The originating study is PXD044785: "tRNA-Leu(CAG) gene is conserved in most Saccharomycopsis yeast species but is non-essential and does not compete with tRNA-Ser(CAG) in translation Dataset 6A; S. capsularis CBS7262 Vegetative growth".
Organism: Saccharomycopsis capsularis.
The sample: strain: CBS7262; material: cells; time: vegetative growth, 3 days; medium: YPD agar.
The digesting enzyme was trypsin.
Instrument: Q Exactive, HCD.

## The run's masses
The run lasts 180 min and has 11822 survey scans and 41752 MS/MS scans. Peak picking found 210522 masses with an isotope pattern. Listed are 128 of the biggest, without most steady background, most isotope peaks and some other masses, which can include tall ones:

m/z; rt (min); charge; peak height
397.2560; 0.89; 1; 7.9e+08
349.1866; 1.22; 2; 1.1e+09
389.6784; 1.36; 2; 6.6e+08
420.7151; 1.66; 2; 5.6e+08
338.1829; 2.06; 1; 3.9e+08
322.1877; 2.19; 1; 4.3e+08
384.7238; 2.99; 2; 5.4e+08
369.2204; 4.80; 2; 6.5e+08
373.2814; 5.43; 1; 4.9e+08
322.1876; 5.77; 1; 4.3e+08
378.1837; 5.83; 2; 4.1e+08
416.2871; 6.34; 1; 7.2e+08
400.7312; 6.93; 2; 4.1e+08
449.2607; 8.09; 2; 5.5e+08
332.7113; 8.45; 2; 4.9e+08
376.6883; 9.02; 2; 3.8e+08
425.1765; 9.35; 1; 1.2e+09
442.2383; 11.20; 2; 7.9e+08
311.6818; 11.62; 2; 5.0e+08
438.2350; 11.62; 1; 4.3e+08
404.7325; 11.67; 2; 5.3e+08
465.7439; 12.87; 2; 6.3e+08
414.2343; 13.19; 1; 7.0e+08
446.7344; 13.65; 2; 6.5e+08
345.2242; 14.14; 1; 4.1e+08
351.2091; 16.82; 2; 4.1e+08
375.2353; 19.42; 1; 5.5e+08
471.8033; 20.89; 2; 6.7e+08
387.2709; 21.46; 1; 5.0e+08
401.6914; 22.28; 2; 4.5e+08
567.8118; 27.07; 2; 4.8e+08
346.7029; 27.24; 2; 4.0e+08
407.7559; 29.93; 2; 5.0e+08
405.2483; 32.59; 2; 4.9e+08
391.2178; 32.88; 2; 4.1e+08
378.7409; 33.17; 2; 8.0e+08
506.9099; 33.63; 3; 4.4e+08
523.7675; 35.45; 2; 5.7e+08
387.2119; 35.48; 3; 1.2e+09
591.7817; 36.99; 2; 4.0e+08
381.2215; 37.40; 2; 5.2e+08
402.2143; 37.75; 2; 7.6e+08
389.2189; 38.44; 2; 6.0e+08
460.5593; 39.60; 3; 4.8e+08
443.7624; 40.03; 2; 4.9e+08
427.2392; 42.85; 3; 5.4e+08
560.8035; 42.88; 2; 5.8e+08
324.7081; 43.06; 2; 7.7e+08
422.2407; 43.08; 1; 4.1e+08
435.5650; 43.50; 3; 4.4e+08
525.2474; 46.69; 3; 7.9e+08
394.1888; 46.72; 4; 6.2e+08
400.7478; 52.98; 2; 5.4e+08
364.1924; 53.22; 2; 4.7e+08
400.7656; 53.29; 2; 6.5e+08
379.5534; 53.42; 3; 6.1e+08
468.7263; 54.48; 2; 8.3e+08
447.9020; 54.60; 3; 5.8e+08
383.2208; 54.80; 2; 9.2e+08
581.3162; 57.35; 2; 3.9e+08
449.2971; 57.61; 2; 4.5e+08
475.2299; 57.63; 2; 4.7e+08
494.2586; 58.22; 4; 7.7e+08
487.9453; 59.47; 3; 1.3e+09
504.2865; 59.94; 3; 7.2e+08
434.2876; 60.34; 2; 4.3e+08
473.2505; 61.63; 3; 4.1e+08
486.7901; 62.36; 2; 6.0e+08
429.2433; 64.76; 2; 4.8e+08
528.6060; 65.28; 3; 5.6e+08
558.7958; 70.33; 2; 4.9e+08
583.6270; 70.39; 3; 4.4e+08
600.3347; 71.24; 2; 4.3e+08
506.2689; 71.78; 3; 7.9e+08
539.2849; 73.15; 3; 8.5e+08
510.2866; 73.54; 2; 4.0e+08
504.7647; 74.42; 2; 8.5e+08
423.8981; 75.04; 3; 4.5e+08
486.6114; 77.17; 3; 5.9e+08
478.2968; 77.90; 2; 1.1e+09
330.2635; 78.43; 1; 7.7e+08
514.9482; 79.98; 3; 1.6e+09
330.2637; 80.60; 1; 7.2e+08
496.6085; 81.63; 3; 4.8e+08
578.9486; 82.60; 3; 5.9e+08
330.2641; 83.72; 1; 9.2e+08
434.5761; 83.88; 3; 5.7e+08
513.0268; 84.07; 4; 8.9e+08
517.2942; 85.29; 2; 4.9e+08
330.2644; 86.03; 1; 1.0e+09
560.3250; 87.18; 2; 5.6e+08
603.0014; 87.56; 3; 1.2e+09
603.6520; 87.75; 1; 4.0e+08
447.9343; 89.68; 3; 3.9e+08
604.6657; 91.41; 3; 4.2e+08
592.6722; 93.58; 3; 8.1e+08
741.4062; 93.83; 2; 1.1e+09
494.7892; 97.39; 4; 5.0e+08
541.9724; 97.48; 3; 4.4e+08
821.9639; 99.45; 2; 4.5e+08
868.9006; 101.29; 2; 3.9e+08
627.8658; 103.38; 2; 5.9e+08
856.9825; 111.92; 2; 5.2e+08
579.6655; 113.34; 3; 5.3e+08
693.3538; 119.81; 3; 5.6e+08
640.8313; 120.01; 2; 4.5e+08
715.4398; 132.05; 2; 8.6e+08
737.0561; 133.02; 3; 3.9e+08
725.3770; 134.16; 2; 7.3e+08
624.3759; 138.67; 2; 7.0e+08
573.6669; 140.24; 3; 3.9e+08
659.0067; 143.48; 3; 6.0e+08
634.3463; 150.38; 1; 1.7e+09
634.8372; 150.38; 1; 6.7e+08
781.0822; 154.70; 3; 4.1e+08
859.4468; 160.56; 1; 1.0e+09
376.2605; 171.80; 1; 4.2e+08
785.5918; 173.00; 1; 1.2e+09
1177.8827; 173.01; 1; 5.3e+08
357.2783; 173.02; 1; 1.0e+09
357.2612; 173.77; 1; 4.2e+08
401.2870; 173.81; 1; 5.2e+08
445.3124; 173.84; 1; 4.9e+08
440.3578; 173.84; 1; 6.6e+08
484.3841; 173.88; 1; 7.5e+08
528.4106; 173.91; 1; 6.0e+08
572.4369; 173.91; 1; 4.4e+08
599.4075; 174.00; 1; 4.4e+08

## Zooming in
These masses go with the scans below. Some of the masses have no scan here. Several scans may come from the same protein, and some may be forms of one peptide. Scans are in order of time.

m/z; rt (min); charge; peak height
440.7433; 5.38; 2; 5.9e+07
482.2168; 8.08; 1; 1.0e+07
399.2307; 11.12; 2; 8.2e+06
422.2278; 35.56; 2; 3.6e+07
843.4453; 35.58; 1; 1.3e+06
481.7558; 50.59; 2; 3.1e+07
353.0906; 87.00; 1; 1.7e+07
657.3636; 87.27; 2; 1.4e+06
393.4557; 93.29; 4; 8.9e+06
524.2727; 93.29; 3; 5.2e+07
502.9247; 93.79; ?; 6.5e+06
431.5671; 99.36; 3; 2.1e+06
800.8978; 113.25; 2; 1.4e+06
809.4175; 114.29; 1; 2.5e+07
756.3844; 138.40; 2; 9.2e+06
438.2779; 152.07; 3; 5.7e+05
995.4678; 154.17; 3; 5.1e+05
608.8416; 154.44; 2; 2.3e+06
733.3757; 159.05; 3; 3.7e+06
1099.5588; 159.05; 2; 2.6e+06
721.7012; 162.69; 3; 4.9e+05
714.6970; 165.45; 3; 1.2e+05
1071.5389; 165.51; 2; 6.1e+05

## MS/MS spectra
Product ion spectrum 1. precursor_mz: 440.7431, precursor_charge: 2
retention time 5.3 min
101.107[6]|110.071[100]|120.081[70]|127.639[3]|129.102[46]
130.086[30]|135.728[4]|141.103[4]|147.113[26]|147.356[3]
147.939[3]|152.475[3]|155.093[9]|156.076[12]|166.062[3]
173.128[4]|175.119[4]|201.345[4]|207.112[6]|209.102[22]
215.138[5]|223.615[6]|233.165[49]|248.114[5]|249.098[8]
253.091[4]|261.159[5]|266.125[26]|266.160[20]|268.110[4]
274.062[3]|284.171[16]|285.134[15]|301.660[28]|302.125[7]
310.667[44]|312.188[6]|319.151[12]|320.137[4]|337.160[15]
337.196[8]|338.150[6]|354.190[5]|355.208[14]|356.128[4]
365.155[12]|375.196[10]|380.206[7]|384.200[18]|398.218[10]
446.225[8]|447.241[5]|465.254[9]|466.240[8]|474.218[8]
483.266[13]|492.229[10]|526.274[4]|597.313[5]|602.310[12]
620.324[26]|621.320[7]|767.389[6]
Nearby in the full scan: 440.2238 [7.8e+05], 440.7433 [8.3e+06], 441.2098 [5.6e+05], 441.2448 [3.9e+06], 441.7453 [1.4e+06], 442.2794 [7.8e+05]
Peptide: LFHQAHK [99%]
From: coproporphyrinogen oxidase (DASC09_027480, A0AAV5QKW5, Saccharomycopsis crataegensis)
Assigned peaks: 101.107 -> imm. K | 110.071 -> imm. H | 120.081 -> imm. F | 129.102 -> y1-18 | 130.086 -> y1-17 | 147.113 -> y1 | 209.102 -> internal AH | 233.165 -> a2 | 261.159 -> b2 | 266.125 -> internal HQ | 266.160 -> y2-18 | 284.171 -> y2 | 285.134 -> internal FH | 310.667 -> y5^2+ | 337.160 -> internal HQA | 337.196 -> y3-18 | 355.208 -> y3 | 380.206 -> b3-18 | 384.200 -> y6^2+ | 398.218 -> b3 | 465.254 -> y4-18 | 466.240 -> y4-17 | 474.218 -> internal HQAH | 483.266 -> y4 | 526.274 -> b4 | 597.313 -> b5 | 620.324 -> y5 | 767.389 -> y6

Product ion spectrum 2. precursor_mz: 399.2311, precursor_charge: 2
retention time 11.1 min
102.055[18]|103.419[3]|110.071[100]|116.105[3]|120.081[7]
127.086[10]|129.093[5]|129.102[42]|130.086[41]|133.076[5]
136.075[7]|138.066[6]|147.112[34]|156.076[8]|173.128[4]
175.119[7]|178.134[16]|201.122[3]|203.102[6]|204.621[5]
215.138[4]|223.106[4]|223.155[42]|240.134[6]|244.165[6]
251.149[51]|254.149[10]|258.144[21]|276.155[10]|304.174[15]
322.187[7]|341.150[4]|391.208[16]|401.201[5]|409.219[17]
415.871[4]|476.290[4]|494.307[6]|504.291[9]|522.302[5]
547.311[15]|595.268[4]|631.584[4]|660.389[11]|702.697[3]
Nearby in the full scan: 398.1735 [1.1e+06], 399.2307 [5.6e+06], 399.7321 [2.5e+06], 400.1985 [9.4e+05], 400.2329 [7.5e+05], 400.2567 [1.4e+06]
Peptide: HLASIEK [99%]
From: Pumilio homology domain family member 3 (DASC09_037530, A0AAV5QNS8, Saccharomycopsis crataegensis)
Assigned peaks: 102.055 -> imm. E | 110.071 -> imm. H | 129.102 -> y1-18 | 130.086 -> y1-17 | 147.112 -> y1 | 173.128 -> internal SI-28 | 201.122 -> internal SI | 223.155 -> a2 | 251.149 -> b2 | 258.144 -> y2-18 | 276.155 -> y2 | 304.174 -> b3-18 | 322.187 -> b3 | 391.208 -> b4-18 | 401.201 -> internal ASIE | 409.219 -> b4 | 494.307 -> a5 | 504.291 -> b5-18 | 522.302 -> b5 | 547.311 -> y5 | 660.389 -> y6

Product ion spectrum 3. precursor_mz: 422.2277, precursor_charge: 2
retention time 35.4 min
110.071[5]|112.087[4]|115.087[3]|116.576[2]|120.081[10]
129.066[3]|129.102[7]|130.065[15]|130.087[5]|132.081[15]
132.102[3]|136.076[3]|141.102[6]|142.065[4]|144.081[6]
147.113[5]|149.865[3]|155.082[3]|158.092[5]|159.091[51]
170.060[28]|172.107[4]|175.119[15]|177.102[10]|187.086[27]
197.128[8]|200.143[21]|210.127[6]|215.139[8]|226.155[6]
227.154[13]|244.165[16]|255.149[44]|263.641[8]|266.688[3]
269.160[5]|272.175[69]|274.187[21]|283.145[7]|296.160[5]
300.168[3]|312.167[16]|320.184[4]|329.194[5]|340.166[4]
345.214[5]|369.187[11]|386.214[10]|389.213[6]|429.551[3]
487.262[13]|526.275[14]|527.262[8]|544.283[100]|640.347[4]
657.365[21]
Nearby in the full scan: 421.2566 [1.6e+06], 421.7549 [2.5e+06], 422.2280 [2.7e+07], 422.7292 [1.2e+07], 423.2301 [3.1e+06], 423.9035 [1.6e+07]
Peptide: WIGTGPGR [99%]
From: Adenylosuccinate synthetase (DASC09_045980, A0AAV5QSZ9, Saccharomycopsis crataegensis)
Assigned peaks: 112.087 -> imm. R-17 | 155.082 -> internal GP | 158.092 -> y1-17 | 159.091 -> imm. W | 175.119 -> y1 | 263.641 -> y6-18^2+ | 272.175 -> a2 | 300.168 -> b2 | 312.167 -> y3-17 | 320.184 -> y7-18^2+ | 329.194 -> y3 | 369.187 -> y4-17 | 386.214 -> y4 | 487.262 -> y5 | 526.275 -> y6-18 | 544.283 -> y6 | 657.365 -> y7

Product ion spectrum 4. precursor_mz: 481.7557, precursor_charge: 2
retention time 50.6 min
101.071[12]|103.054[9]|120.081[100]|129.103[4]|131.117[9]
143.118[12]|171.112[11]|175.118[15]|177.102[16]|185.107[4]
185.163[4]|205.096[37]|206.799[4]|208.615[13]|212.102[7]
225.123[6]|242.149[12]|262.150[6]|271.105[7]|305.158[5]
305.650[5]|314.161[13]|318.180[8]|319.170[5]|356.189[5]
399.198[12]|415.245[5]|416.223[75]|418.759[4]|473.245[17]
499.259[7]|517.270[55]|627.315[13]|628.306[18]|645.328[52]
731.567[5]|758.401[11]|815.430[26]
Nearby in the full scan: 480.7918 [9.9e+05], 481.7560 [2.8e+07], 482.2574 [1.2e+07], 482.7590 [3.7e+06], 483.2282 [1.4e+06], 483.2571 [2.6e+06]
Peptide: FGLQTPGSR [99%]
From: coproporphyrinogen oxidase (DASC09_027480, A0AAV5QKW5, Saccharomycopsis crataegensis)
Assigned peaks: 101.071 -> imm. Q | 120.081 -> imm. F | 143.118 -> internal GL-28 | 171.112 -> internal GL | 175.118 -> y1 | 177.102 -> a2 | 205.096 -> b2 | 208.615 -> y4^2+ | 242.149 -> internal LQ | 262.150 -> y2 | 314.161 -> y6-18^2+ | 318.180 -> b3 | 319.170 -> y3 | 399.198 -> y4-17 | 416.223 -> y4 | 473.245 -> precursor-17^2+ | 499.259 -> y5-18 | 517.270 -> y5 | 627.315 -> b6-17 | 628.306 -> y6-17 | 645.328 -> y6 | 815.430 -> y8

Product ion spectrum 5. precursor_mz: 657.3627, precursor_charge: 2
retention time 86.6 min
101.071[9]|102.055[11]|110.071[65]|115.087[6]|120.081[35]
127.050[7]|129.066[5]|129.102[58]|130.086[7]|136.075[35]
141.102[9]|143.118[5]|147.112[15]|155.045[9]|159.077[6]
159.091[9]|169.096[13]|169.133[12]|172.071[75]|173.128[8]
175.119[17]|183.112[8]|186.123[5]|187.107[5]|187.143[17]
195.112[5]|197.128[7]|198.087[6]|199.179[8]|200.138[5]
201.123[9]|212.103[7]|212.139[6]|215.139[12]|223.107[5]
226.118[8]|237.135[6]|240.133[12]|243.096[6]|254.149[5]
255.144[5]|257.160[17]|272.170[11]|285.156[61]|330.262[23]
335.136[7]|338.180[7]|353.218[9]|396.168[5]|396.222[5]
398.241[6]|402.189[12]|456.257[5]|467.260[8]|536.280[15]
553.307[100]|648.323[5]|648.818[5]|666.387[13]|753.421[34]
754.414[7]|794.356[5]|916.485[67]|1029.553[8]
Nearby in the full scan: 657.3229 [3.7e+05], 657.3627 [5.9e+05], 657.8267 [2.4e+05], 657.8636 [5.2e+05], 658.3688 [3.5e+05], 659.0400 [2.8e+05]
Peptide: GNLIYSLPPSPR [99%]
From: Eukaryotic translation initiation factor 2A (DASC09_018660, A0AAV5QIN7, Saccharomycopsis crataegensis)
Assigned peaks: 136.075 -> imm. Y | 155.045 -> b2-17 | 172.071 -> b2 | 173.128 -> internal SL-28 | 175.119 -> y1 | 183.112 -> internal SL-18 | 195.112 -> internal PP | 201.123 -> internal SL | 255.144 -> y2-17 | 257.160 -> a3 | 272.170 -> y2 | 285.156 -> b3 | 398.241 -> b4 | 456.257 -> y4 | 536.280 -> y5-17 | 553.307 -> y5 | 648.323 -> b6 | 666.387 -> y6 | 753.421 -> y7 | 916.485 -> y8 | 1029.553 -> y9

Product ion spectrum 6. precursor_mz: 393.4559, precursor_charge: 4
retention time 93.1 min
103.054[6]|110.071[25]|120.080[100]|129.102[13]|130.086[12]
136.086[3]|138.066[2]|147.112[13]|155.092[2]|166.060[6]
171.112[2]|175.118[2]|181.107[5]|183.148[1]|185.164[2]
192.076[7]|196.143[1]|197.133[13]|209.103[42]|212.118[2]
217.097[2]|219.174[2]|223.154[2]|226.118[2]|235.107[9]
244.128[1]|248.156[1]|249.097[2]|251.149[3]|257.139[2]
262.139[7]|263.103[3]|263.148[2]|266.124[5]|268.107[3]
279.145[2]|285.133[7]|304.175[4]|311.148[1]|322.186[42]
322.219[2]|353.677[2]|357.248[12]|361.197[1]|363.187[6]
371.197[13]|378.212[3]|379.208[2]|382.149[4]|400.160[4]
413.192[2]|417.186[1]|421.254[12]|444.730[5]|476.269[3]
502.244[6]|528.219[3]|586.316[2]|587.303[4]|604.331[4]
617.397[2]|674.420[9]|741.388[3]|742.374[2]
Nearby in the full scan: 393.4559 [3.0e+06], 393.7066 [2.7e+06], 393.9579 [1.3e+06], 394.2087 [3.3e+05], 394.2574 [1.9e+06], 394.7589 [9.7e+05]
Peptide: AHLVFDFHQITDK [99%]
From: Adenylosuccinate synthetase (DASC09_045980, A0AAV5QSZ9, Saccharomycopsis crataegensis)
Assigned peaks: 110.071 -> imm. H | 120.080 -> imm. F | 129.102 -> y1-18 | 130.086 -> y1-17 | 147.112 -> y1 | 181.107 -> a2 | 209.103 -> b2 | 223.154 -> internal HL-28 | 235.107 -> internal FD-28 | 244.128 -> y2-18 | 251.149 -> internal HL | 257.139 -> internal FH-28 | 262.139 -> y2 | 263.103 -> internal FD | 266.124 -> internal HQ | 285.133 -> internal FH | 304.175 -> b3-18 | 322.186 -> b3 | 363.187 -> y3 | 371.197 -> y6^2+ | 379.208 -> internal HQI | 400.160 -> internal DFH | 413.192 -> internal FHQ | 421.254 -> b4 | 444.730 -> y7^2+ | 476.269 -> y4 | 502.244 -> y8^2+ | 528.219 -> internal DFHQ | 586.316 -> y5-18 | 587.303 -> y5-17 | 604.331 -> y5 | 741.388 -> y6

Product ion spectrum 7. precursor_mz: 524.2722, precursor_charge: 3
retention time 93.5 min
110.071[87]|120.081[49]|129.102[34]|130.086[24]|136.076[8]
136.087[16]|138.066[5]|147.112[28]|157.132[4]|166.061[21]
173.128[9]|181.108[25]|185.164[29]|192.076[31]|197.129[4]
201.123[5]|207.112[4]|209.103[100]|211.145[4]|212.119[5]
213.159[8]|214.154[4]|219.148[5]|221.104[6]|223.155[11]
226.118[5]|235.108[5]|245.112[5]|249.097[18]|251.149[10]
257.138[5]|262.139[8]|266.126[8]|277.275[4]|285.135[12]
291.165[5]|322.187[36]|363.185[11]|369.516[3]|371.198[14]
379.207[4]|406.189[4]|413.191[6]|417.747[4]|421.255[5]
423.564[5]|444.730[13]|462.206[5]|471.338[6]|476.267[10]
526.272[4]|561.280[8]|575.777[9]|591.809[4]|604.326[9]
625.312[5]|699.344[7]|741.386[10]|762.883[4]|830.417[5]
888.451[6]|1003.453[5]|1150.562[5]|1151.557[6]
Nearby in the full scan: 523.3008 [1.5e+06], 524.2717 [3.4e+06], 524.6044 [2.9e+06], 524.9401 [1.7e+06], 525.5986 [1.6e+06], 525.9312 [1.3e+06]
The same neutral mass as scan 6, in a different charge state and at about the same time. Recurring here: that scan's y1, y2, y3, y4, y5, y6, y6^2+ and y7^2+.
Peptide: AHLVFDFHQITDK [99%]
From: Adenylosuccinate synthetase (DASC09_045980, A0AAV5QSZ9, Saccharomycopsis crataegensis)
Assigned peaks: 110.071 -> imm. H | 120.081 -> imm. F | 129.102 -> y1-18 | 130.086 -> y1-17 | 147.112 -> y1 | 181.108 -> a2 | 185.164 -> internal LV-28 | 209.103 -> b2 | 213.159 -> internal LV | 223.155 -> internal HL-28 | 245.112 -> y2-17 | 251.149 -> internal HL | 257.138 -> internal FH-28 | 262.139 -> y2 | 266.126 -> internal HQ | 285.135 -> internal FH | 322.187 -> b3 | 363.185 -> y3 | 371.198 -> y6^2+ | 379.207 -> internal HQI | 413.191 -> internal FHQ | 421.255 -> b4 | 444.730 -> y7^2+ | 476.267 -> y4 | 526.272 -> internal FHQI | 575.777 -> y9^2+ | 604.326 -> y5 | 625.312 -> y10^2+ | 741.386 -> y6 | 830.417 -> b7 | 888.451 -> y7

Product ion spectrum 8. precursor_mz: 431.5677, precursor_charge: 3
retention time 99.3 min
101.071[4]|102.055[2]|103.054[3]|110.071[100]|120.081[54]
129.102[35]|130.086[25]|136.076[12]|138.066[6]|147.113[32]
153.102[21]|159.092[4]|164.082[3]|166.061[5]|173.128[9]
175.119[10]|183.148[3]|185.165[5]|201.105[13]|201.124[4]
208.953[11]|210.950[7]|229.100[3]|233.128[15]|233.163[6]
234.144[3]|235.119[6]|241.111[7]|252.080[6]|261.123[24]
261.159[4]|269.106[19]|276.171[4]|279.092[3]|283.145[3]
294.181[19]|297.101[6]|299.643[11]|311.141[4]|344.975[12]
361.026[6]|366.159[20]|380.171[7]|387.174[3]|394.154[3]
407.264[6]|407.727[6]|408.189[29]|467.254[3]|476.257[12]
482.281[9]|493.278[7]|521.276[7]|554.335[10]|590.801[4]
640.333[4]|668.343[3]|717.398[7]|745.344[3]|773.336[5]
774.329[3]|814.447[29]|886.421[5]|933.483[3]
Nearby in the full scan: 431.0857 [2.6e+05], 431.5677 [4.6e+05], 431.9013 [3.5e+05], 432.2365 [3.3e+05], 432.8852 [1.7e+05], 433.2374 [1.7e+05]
Peptide: LPMHPYFIFK [99%]
From: Cytochrome b (DASC09_054700, A0AAV5QX92, Saccharomycopsis crataegensis)
Assigned peaks: 110.071 -> imm. H | 120.081 -> imm. F | 129.102 -> y1-18 | 130.086 -> y1-17 | 136.076 -> imm. Y | 147.113 -> y1 | 183.148 -> a2 | 201.105 -> internal PM-28 | 229.100 -> internal PM | 233.128 -> internal PY-28 | 233.163 -> internal FI-28 | 235.119 -> internal HP | 241.111 -> internal MH-28 | 261.123 -> internal PY | 261.159 -> internal FI | 269.106 -> internal MH | 276.171 -> y2-18 | 294.181 -> y2 | 366.159 -> internal PMH | 407.264 -> y3 | 407.727 -> y6^2+ | 408.189 -> internal PYF | 476.257 -> y7^2+ | 521.276 -> internal PYFI | 554.335 -> y4 | 668.343 -> internal PYFIF | 717.398 -> y5 | 814.447 -> y6 | 886.421 -> b7

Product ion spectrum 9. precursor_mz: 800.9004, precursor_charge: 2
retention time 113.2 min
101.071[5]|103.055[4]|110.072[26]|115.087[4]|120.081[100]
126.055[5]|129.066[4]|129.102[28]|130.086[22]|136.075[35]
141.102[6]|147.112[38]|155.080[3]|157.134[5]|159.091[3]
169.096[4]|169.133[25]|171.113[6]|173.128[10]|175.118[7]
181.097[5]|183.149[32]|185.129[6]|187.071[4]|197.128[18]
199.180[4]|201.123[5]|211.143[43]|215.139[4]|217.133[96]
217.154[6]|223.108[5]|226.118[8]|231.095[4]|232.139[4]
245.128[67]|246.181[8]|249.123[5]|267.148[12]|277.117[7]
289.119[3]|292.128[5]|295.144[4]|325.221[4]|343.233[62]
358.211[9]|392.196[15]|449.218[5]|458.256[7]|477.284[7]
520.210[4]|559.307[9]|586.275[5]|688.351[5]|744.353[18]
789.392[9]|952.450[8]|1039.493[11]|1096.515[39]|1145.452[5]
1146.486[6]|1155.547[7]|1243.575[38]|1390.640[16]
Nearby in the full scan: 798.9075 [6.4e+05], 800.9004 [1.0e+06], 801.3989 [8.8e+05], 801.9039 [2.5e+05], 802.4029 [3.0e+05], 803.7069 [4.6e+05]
Peptide: IPFFGSYTETDPVK [99%]
From: Signal recognition particle 54 kDa protein (DASC09_024530, A0AAV5QLT4, Saccharomycopsis crataegensis)
Assigned peaks: 120.081 -> imm. F | 129.102 -> y1-18 | 130.086 -> y1-17 | 136.075 -> imm. Y | 147.112 -> y1 | 169.133 -> internal PV-28 | 183.149 -> a2 | 197.128 -> internal PV | 211.143 -> b2 | 217.133 -> internal PF-28 | 231.095 -> internal TE | 245.128 -> internal PF | 246.181 -> y2 | 267.148 -> internal FF-28 | 292.128 -> internal FGS | 295.144 -> internal FF | 325.221 -> y3-18 | 343.233 -> y3 | 358.211 -> b3 | 392.196 -> internal PFF | 449.218 -> internal PFFG | 458.256 -> y4 | 559.307 -> y5 | 688.351 -> y6 | 744.353 -> y13^2+ | 789.392 -> y7 | 952.450 -> y8 | 1039.493 -> y9 | 1096.515 -> y10 | 1243.575 -> y11 | 1390.640 -> y12

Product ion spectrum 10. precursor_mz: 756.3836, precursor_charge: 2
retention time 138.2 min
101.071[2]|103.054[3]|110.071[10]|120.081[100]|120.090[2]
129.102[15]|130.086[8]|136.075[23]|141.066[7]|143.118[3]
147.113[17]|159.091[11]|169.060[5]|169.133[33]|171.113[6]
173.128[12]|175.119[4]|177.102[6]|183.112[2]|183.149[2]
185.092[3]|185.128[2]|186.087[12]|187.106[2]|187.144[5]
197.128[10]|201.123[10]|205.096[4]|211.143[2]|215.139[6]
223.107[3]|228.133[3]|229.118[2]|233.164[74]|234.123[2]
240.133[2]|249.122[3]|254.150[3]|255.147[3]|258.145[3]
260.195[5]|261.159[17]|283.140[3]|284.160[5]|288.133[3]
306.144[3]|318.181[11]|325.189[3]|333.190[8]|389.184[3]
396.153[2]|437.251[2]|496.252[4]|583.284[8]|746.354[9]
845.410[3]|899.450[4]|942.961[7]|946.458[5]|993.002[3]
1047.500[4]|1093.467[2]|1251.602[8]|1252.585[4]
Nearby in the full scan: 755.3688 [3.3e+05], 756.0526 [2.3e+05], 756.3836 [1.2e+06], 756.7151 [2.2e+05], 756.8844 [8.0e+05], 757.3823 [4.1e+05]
Peptide: FIGFTTVYSYWK [99%]
From: Histone acetyltransferase type B catalytic subunit (DASC09_057240, A0AAV5QUW2, Saccharomycopsis crataegensis)
Assigned peaks: 120.081 -> imm. F | 129.102 -> y1-18 | 130.086 -> y1-17 | 136.075 -> imm. Y | 143.118 -> internal IG-28 | 147.113 -> y1 | 159.091 -> imm. W | 171.113 -> internal IG | 173.128 -> internal TV-28 | 177.102 -> internal GF-28 | 183.112 -> internal TV-18 | 201.123 -> internal TV | 205.096 -> internal GF | 233.164 -> a2 | 249.122 -> internal FT | 261.159 -> b2 | 288.133 -> internal GFT-18 | 306.144 -> internal GFT | 318.181 -> b3 | 333.190 -> y2 | 496.252 -> y3 | 583.284 -> y4 | 746.354 -> y5 | 845.410 -> y6 | 946.458 -> y7 | 1047.500 -> y8 | 1251.602 -> y10

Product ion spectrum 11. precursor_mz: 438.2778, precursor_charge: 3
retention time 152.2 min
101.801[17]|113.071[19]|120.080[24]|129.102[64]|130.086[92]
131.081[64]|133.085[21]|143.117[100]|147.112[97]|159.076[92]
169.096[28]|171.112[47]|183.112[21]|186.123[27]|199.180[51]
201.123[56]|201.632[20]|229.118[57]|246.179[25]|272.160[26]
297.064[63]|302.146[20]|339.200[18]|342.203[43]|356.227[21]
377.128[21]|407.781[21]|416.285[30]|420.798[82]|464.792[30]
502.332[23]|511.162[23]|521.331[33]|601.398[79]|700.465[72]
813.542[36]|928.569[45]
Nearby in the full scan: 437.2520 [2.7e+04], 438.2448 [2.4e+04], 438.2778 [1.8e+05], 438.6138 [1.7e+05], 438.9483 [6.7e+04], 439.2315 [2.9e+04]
Peptide: TGLLDLVK(cam)GLVK [75%]
From: Bifunctional phosphoribosylaminoimidazolecarboxamide formyltransferase/IMP cyclohydrolase (DASC09_018750, A0AAV5QJJ6, Saccharomycopsis crataegensis), if the peptide is right
Assigned peaks: 129.102 -> y1-18 | 130.086 -> y1-17 | 131.081 -> a2 | 143.117 -> internal GL-28 | 147.112 -> y1 | 159.076 -> b2 | 171.112 -> internal GL | 201.123 -> internal LD-28 | 229.118 -> internal LD | 246.179 -> y2 | 272.160 -> b3 | 356.227 -> internal K(cam)GL | 416.285 -> y4 | 464.792 -> y8^2+ | 521.331 -> y9^2+ | 601.398 -> y5 | 700.465 -> y6 | 813.542 -> y7 | 928.569 -> y8

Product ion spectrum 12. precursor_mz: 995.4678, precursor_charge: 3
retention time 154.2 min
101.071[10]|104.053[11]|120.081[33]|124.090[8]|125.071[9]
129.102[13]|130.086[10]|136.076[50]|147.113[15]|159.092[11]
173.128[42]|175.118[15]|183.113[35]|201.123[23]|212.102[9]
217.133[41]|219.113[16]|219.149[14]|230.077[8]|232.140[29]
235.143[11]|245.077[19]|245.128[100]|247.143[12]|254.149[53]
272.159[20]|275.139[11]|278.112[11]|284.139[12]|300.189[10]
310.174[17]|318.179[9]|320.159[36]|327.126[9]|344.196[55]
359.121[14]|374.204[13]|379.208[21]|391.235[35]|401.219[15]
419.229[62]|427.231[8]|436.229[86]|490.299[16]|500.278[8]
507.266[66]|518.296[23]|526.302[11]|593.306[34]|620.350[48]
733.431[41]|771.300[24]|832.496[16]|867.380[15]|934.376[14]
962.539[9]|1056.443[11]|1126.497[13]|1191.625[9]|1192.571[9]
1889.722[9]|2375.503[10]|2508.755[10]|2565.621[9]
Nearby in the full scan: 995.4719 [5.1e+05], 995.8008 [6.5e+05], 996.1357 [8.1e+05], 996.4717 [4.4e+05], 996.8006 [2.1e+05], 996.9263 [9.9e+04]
Peptide: VTAFVPNDGC(cam)LNYVDENDEVLLAGFGR [90%]
From: Ribosomal 40S subunit protein S23A (DASC09_032560, A0AAV5QMS8, Saccharomycopsis crataegensis)
Assigned peaks: 120.081 -> imm. F | 136.076 -> imm. Y | 173.128 -> a2 | 175.118 -> y1 | 183.113 -> b2-18 | 201.123 -> b2 | 212.102 -> internal PN | 219.113 -> internal AF | 219.149 -> internal FV-28 | 230.077 -> internal ND | 232.140 -> y2 | 245.077 -> internal DE | 247.143 -> internal FV | 254.149 -> b3-18 | 272.159 -> b3 | 278.112 -> internal NY | 318.179 -> internal AFV | 320.159 -> internal TAF | 327.126 -> internal PND | 344.196 -> internal FVP | 359.121 -> internal DEN | 379.208 -> y3 | 391.235 -> a4 | 401.219 -> b4-18 | 419.229 -> b4 | 436.229 -> y4 | 490.299 -> a5 | 507.266 -> y5 | 518.296 -> b5 | 620.350 -> y6 | 733.431 -> y7 | 832.496 -> y8

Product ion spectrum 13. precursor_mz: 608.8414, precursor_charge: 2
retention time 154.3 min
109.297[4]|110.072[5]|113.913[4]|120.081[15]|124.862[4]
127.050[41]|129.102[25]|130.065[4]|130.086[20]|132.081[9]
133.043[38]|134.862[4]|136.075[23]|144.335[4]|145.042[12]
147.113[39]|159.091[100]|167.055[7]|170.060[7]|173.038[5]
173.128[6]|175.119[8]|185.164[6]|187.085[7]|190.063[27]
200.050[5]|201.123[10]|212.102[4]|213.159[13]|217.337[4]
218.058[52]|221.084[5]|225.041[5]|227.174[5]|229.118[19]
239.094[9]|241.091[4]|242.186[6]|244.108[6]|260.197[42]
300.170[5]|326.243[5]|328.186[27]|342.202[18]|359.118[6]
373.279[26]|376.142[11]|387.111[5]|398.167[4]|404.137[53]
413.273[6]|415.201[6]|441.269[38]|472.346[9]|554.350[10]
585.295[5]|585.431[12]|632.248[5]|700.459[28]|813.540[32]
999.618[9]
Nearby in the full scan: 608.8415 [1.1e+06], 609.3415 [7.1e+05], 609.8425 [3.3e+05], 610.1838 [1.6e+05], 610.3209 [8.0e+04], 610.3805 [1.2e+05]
Peptide: C(cam)GWLDLVILK [99%]
From: Adenylosuccinate synthetase (DASC09_045980, A0AAV5QSZ9, Saccharomycopsis crataegensis)
Assigned peaks: 129.102 -> y1-18 | 130.086 -> y1-17 | 133.043 -> a1 | 147.113 -> y1 | 159.091 -> imm. W | 185.164 -> internal LV-28 | 190.063 -> a2 | 200.050 -> b2-18 | 201.123 -> internal LD-28 | 213.159 -> internal LV | 218.058 -> b2 | 227.174 -> internal IL | 229.118 -> internal LD | 242.186 -> y2-18 | 244.108 -> internal GW | 260.197 -> y2 | 300.170 -> internal WL | 326.243 -> internal LVI | 328.186 -> internal DLV | 342.202 -> internal LDL | 373.279 -> y3 | 376.142 -> a3 | 404.137 -> b3 | 441.269 -> internal LDLV | 472.346 -> y4 | 585.431 -> y5 | 632.248 -> b5 | 700.459 -> y6 | 813.540 -> y7 | 999.618 -> y8

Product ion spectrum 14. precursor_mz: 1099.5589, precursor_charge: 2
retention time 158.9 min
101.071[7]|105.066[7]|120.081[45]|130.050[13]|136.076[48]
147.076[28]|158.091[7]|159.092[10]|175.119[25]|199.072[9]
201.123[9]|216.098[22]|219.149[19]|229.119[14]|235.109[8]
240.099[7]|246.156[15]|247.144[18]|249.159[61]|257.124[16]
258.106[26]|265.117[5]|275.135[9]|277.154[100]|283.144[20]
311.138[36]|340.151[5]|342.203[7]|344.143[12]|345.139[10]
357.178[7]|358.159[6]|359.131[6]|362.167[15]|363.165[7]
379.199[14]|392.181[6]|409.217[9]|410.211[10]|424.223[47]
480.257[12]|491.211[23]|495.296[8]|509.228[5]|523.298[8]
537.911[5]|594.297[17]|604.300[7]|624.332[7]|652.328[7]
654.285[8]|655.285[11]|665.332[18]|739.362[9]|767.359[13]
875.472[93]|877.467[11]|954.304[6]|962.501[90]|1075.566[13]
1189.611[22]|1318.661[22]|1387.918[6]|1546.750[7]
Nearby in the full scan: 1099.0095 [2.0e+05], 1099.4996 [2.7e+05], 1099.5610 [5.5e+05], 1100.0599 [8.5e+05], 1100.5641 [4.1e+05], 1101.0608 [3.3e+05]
Peptide: IYFVQ(deam)DIENLSPLANAYAR [90%]
From: Bifunctional phosphoribosylaminoimidazolecarboxamide formyltransferase/IMP cyclohydrolase (DASC09_018750, A0AAV5QJJ6, Saccharomycopsis crataegensis)
Assigned peaks: 120.081 -> imm. F | 136.076 -> imm. Y | 158.091 -> y1-17 | 175.119 -> y1 | 201.123 -> internal LS | 219.149 -> internal FV-28 | 229.119 -> internal VQ(deam) | 235.109 -> internal AY | 246.156 -> y2 | 247.144 -> internal FV | 249.159 -> a2 | 257.124 -> internal ANA | 277.154 -> b2 | 283.144 -> internal YF-28 | 311.138 -> internal YF | 344.143 -> internal VQ(deam)D | 357.178 -> internal IEN | 358.159 -> internal Q(deam)DI | 409.217 -> y3 | 424.223 -> b3 | 480.257 -> y4 | 491.211 -> internal FVQ(deam)D | 594.297 -> y5 | 652.328 -> b5 | 665.332 -> y6 | 739.362 -> a6 | 767.359 -> b6 | 875.472 -> y8 | 962.501 -> y9 | 1318.661 -> y12

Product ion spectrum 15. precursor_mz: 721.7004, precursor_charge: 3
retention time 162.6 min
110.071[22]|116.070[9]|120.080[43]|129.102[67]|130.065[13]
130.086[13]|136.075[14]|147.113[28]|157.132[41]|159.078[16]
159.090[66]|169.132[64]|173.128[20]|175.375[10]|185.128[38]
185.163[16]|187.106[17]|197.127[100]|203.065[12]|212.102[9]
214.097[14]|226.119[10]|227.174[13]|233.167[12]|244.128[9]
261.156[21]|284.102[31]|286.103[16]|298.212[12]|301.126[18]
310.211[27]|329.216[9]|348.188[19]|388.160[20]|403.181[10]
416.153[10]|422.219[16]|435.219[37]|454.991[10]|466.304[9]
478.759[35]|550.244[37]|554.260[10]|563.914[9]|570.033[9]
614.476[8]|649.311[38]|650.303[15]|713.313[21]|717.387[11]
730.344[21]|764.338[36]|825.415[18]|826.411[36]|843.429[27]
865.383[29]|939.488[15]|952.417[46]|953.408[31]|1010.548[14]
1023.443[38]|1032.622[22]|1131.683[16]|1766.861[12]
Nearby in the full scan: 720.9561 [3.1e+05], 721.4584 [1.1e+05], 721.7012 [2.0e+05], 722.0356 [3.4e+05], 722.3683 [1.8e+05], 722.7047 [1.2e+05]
Peptide: WNSLGTAILALASTDVDSSNK [99%]
From: Eukaryotic translation initiation factor 2A (DASC09_018660, A0AAV5QIN7, Saccharomycopsis crataegensis)
Assigned peaks: 129.102 -> y1-18 | 130.086 -> y1-17 | 147.113 -> y1 | 157.132 -> internal AI-28 | 159.090 -> imm. W | 185.128 -> internal AI | 203.065 -> internal DS | 227.174 -> internal IL | 244.128 -> y2-17 | 261.156 -> y2 | 284.102 -> b2-17 | 298.212 -> internal AIL | 301.126 -> b2 | 348.188 -> y3 | 388.160 -> b3 | 403.181 -> internal STDV | 435.219 -> y4 | 550.244 -> y5 | 649.311 -> y6 | 713.313 -> b7-17 | 717.387 -> y14^2+ | 730.344 -> b7 | 764.338 -> y7 | 825.415 -> b8-18 | 826.411 -> b8-17 | 843.429 -> b8 | 865.383 -> y8 | 939.488 -> b9-17 | 952.417 -> y9 | 1023.443 -> y10

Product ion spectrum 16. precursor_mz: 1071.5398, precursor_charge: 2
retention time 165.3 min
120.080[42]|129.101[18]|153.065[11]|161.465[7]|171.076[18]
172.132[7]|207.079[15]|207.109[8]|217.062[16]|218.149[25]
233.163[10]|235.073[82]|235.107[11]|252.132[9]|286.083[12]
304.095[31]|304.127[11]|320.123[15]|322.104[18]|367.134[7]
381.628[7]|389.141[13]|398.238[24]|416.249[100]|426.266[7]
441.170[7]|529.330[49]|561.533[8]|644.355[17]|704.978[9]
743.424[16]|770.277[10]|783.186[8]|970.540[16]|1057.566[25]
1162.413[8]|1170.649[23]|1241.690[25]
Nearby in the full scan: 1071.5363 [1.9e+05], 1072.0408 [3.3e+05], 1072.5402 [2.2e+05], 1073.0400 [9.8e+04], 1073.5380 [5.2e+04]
Peptide: M(ox)SSFGDFIALSNIVDLPTAK [90%]
From: Bifunctional phosphoribosylaminoimidazolecarboxamide formyltransferase/IMP cyclohydrolase (DASC09_018750, A0AAV5QJJ6, Saccharomycopsis crataegensis)
Assigned peaks: 120.080 -> imm. F | 129.101 -> y1-18 | 171.076 -> b2-64 | 207.079 -> a2 | 207.109 -> internal SF-28 | 217.062 -> b2-18 | 218.149 -> y2 | 235.073 -> b2 | 235.107 -> internal SF | 304.095 -> b3-18 | 320.123 -> internal FGD | 322.104 -> b3 | 398.238 -> y4-18 | 416.249 -> y4 | 529.330 -> y5 | 644.355 -> y6 | 743.424 -> y7 | 770.277 -> b7-18 | 970.540 -> y9 | 1057.566 -> y10 | 1170.649 -> y11 | 1241.690 -> y12

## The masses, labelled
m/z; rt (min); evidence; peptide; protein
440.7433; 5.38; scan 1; LFHQAHK; coproporphyrinogen oxidase (A0AAV5QKW5)
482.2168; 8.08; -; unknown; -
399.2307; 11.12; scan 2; HLASIEK; Pumilio homology domain family member 3 (A0AAV5QNS8)
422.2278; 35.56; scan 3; WIGTGPGR; Adenylosuccinate synthetase (A0AAV5QSZ9)
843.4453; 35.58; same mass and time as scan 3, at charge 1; WIGTGPGR; Adenylosuccinate synthetase (A0AAV5QSZ9)
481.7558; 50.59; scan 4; FGLQTPGSR; coproporphyrinogen oxidase (A0AAV5QKW5)
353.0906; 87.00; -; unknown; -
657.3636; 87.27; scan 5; GNLIYSLPPSPR; Eukaryotic translation initiation factor 2A (A0AAV5QIN7)
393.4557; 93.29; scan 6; AHLVFDFHQITDK; Adenylosuccinate synthetase (A0AAV5QSZ9)
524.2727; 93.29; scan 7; AHLVFDFHQITDK; Adenylosuccinate synthetase (A0AAV5QSZ9)
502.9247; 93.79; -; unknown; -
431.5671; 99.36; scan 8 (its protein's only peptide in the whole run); LPMHPYFIFK; Cytochrome b (A0AAV5QX92) (rests on one peptide)
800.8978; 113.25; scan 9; IPFFGSYTETDPVK; Signal recognition particle 54 kDa protein (A0AAV5QLT4)
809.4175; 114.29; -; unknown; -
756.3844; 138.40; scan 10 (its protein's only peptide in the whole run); FIGFTTVYSYWK; Histone acetyltransferase type B catalytic subunit (A0AAV5QUW2) (rests on one peptide)
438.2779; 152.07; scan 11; TGLLDLVK(cam)GLVK (uncertain); Bifunctional phosphoribosylaminoimidazolecarboxamide formyltransferase/IMP cyclohydrolase (A0AAV5QJJ6), if the peptide is right
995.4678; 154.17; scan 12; VTAFVPNDGC(cam)LNYVDENDEVLLAGFGR; Ribosomal 40S subunit protein S23A (A0AAV5QMS8)
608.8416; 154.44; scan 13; C(cam)GWLDLVILK; Adenylosuccinate synthetase (A0AAV5QSZ9)
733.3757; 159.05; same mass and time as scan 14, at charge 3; IYFVQ(deam)DIENLSPLANAYAR; Bifunctional phosphoribosylaminoimidazolecarboxamide formyltransferase/IMP cyclohydrolase (A0AAV5QJJ6)
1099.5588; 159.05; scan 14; IYFVQ(deam)DIENLSPLANAYAR; Bifunctional phosphoribosylaminoimidazolecarboxamide formyltransferase/IMP cyclohydrolase (A0AAV5QJJ6)
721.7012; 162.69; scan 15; WNSLGTAILALASTDVDSSNK; Eukaryotic translation initiation factor 2A (A0AAV5QIN7)
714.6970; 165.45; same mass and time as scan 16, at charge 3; M(ox)SSFGDFIALSNIVDLPTAK; Bifunctional phosphoribosylaminoimidazolecarboxamide formyltransferase/IMP cyclohydrolase (A0AAV5QJJ6)
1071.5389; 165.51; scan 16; M(ox)SSFGDFIALSNIVDLPTAK; Bifunctional phosphoribosylaminoimidazolecarboxamide formyltransferase/IMP cyclohydrolase (A0AAV5QJJ6)

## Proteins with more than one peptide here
- Scans 1 and 4: 2 peptides of coproporphyrinogen oxidase (DASC09_027480, A0AAV5QKW5, Saccharomycopsis crataegensis). These scans cover residues 164-170 and 274-282 of its 323 residues.
- Scans 3, 6, 7 and 13: 3 peptides of Adenylosuccinate synthetase (DASC09_045980, A0AAV5QSZ9, Saccharomycopsis crataegensis). These scans cover residues 103-115, 312-321 and 422-429 of its 436 residues.
- Scans 5 and 15: 2 peptides of Eukaryotic translation initiation factor 2A (DASC09_018660, A0AAV5QIN7, Saccharomycopsis crataegensis). These scans cover residues 234-254 and 313-324 of its 623 residues.
- Scans 14 and 16: 2 peptides of Bifunctional phosphoribosylaminoimidazolecarboxamide formyltransferase/IMP cyclohydrolase (DASC09_018750, A0AAV5QJJ6, Saccharomycopsis crataegensis). These scans cover residues 283-301 and 308-327 of its 589 residues. Scan 11 may belong here too.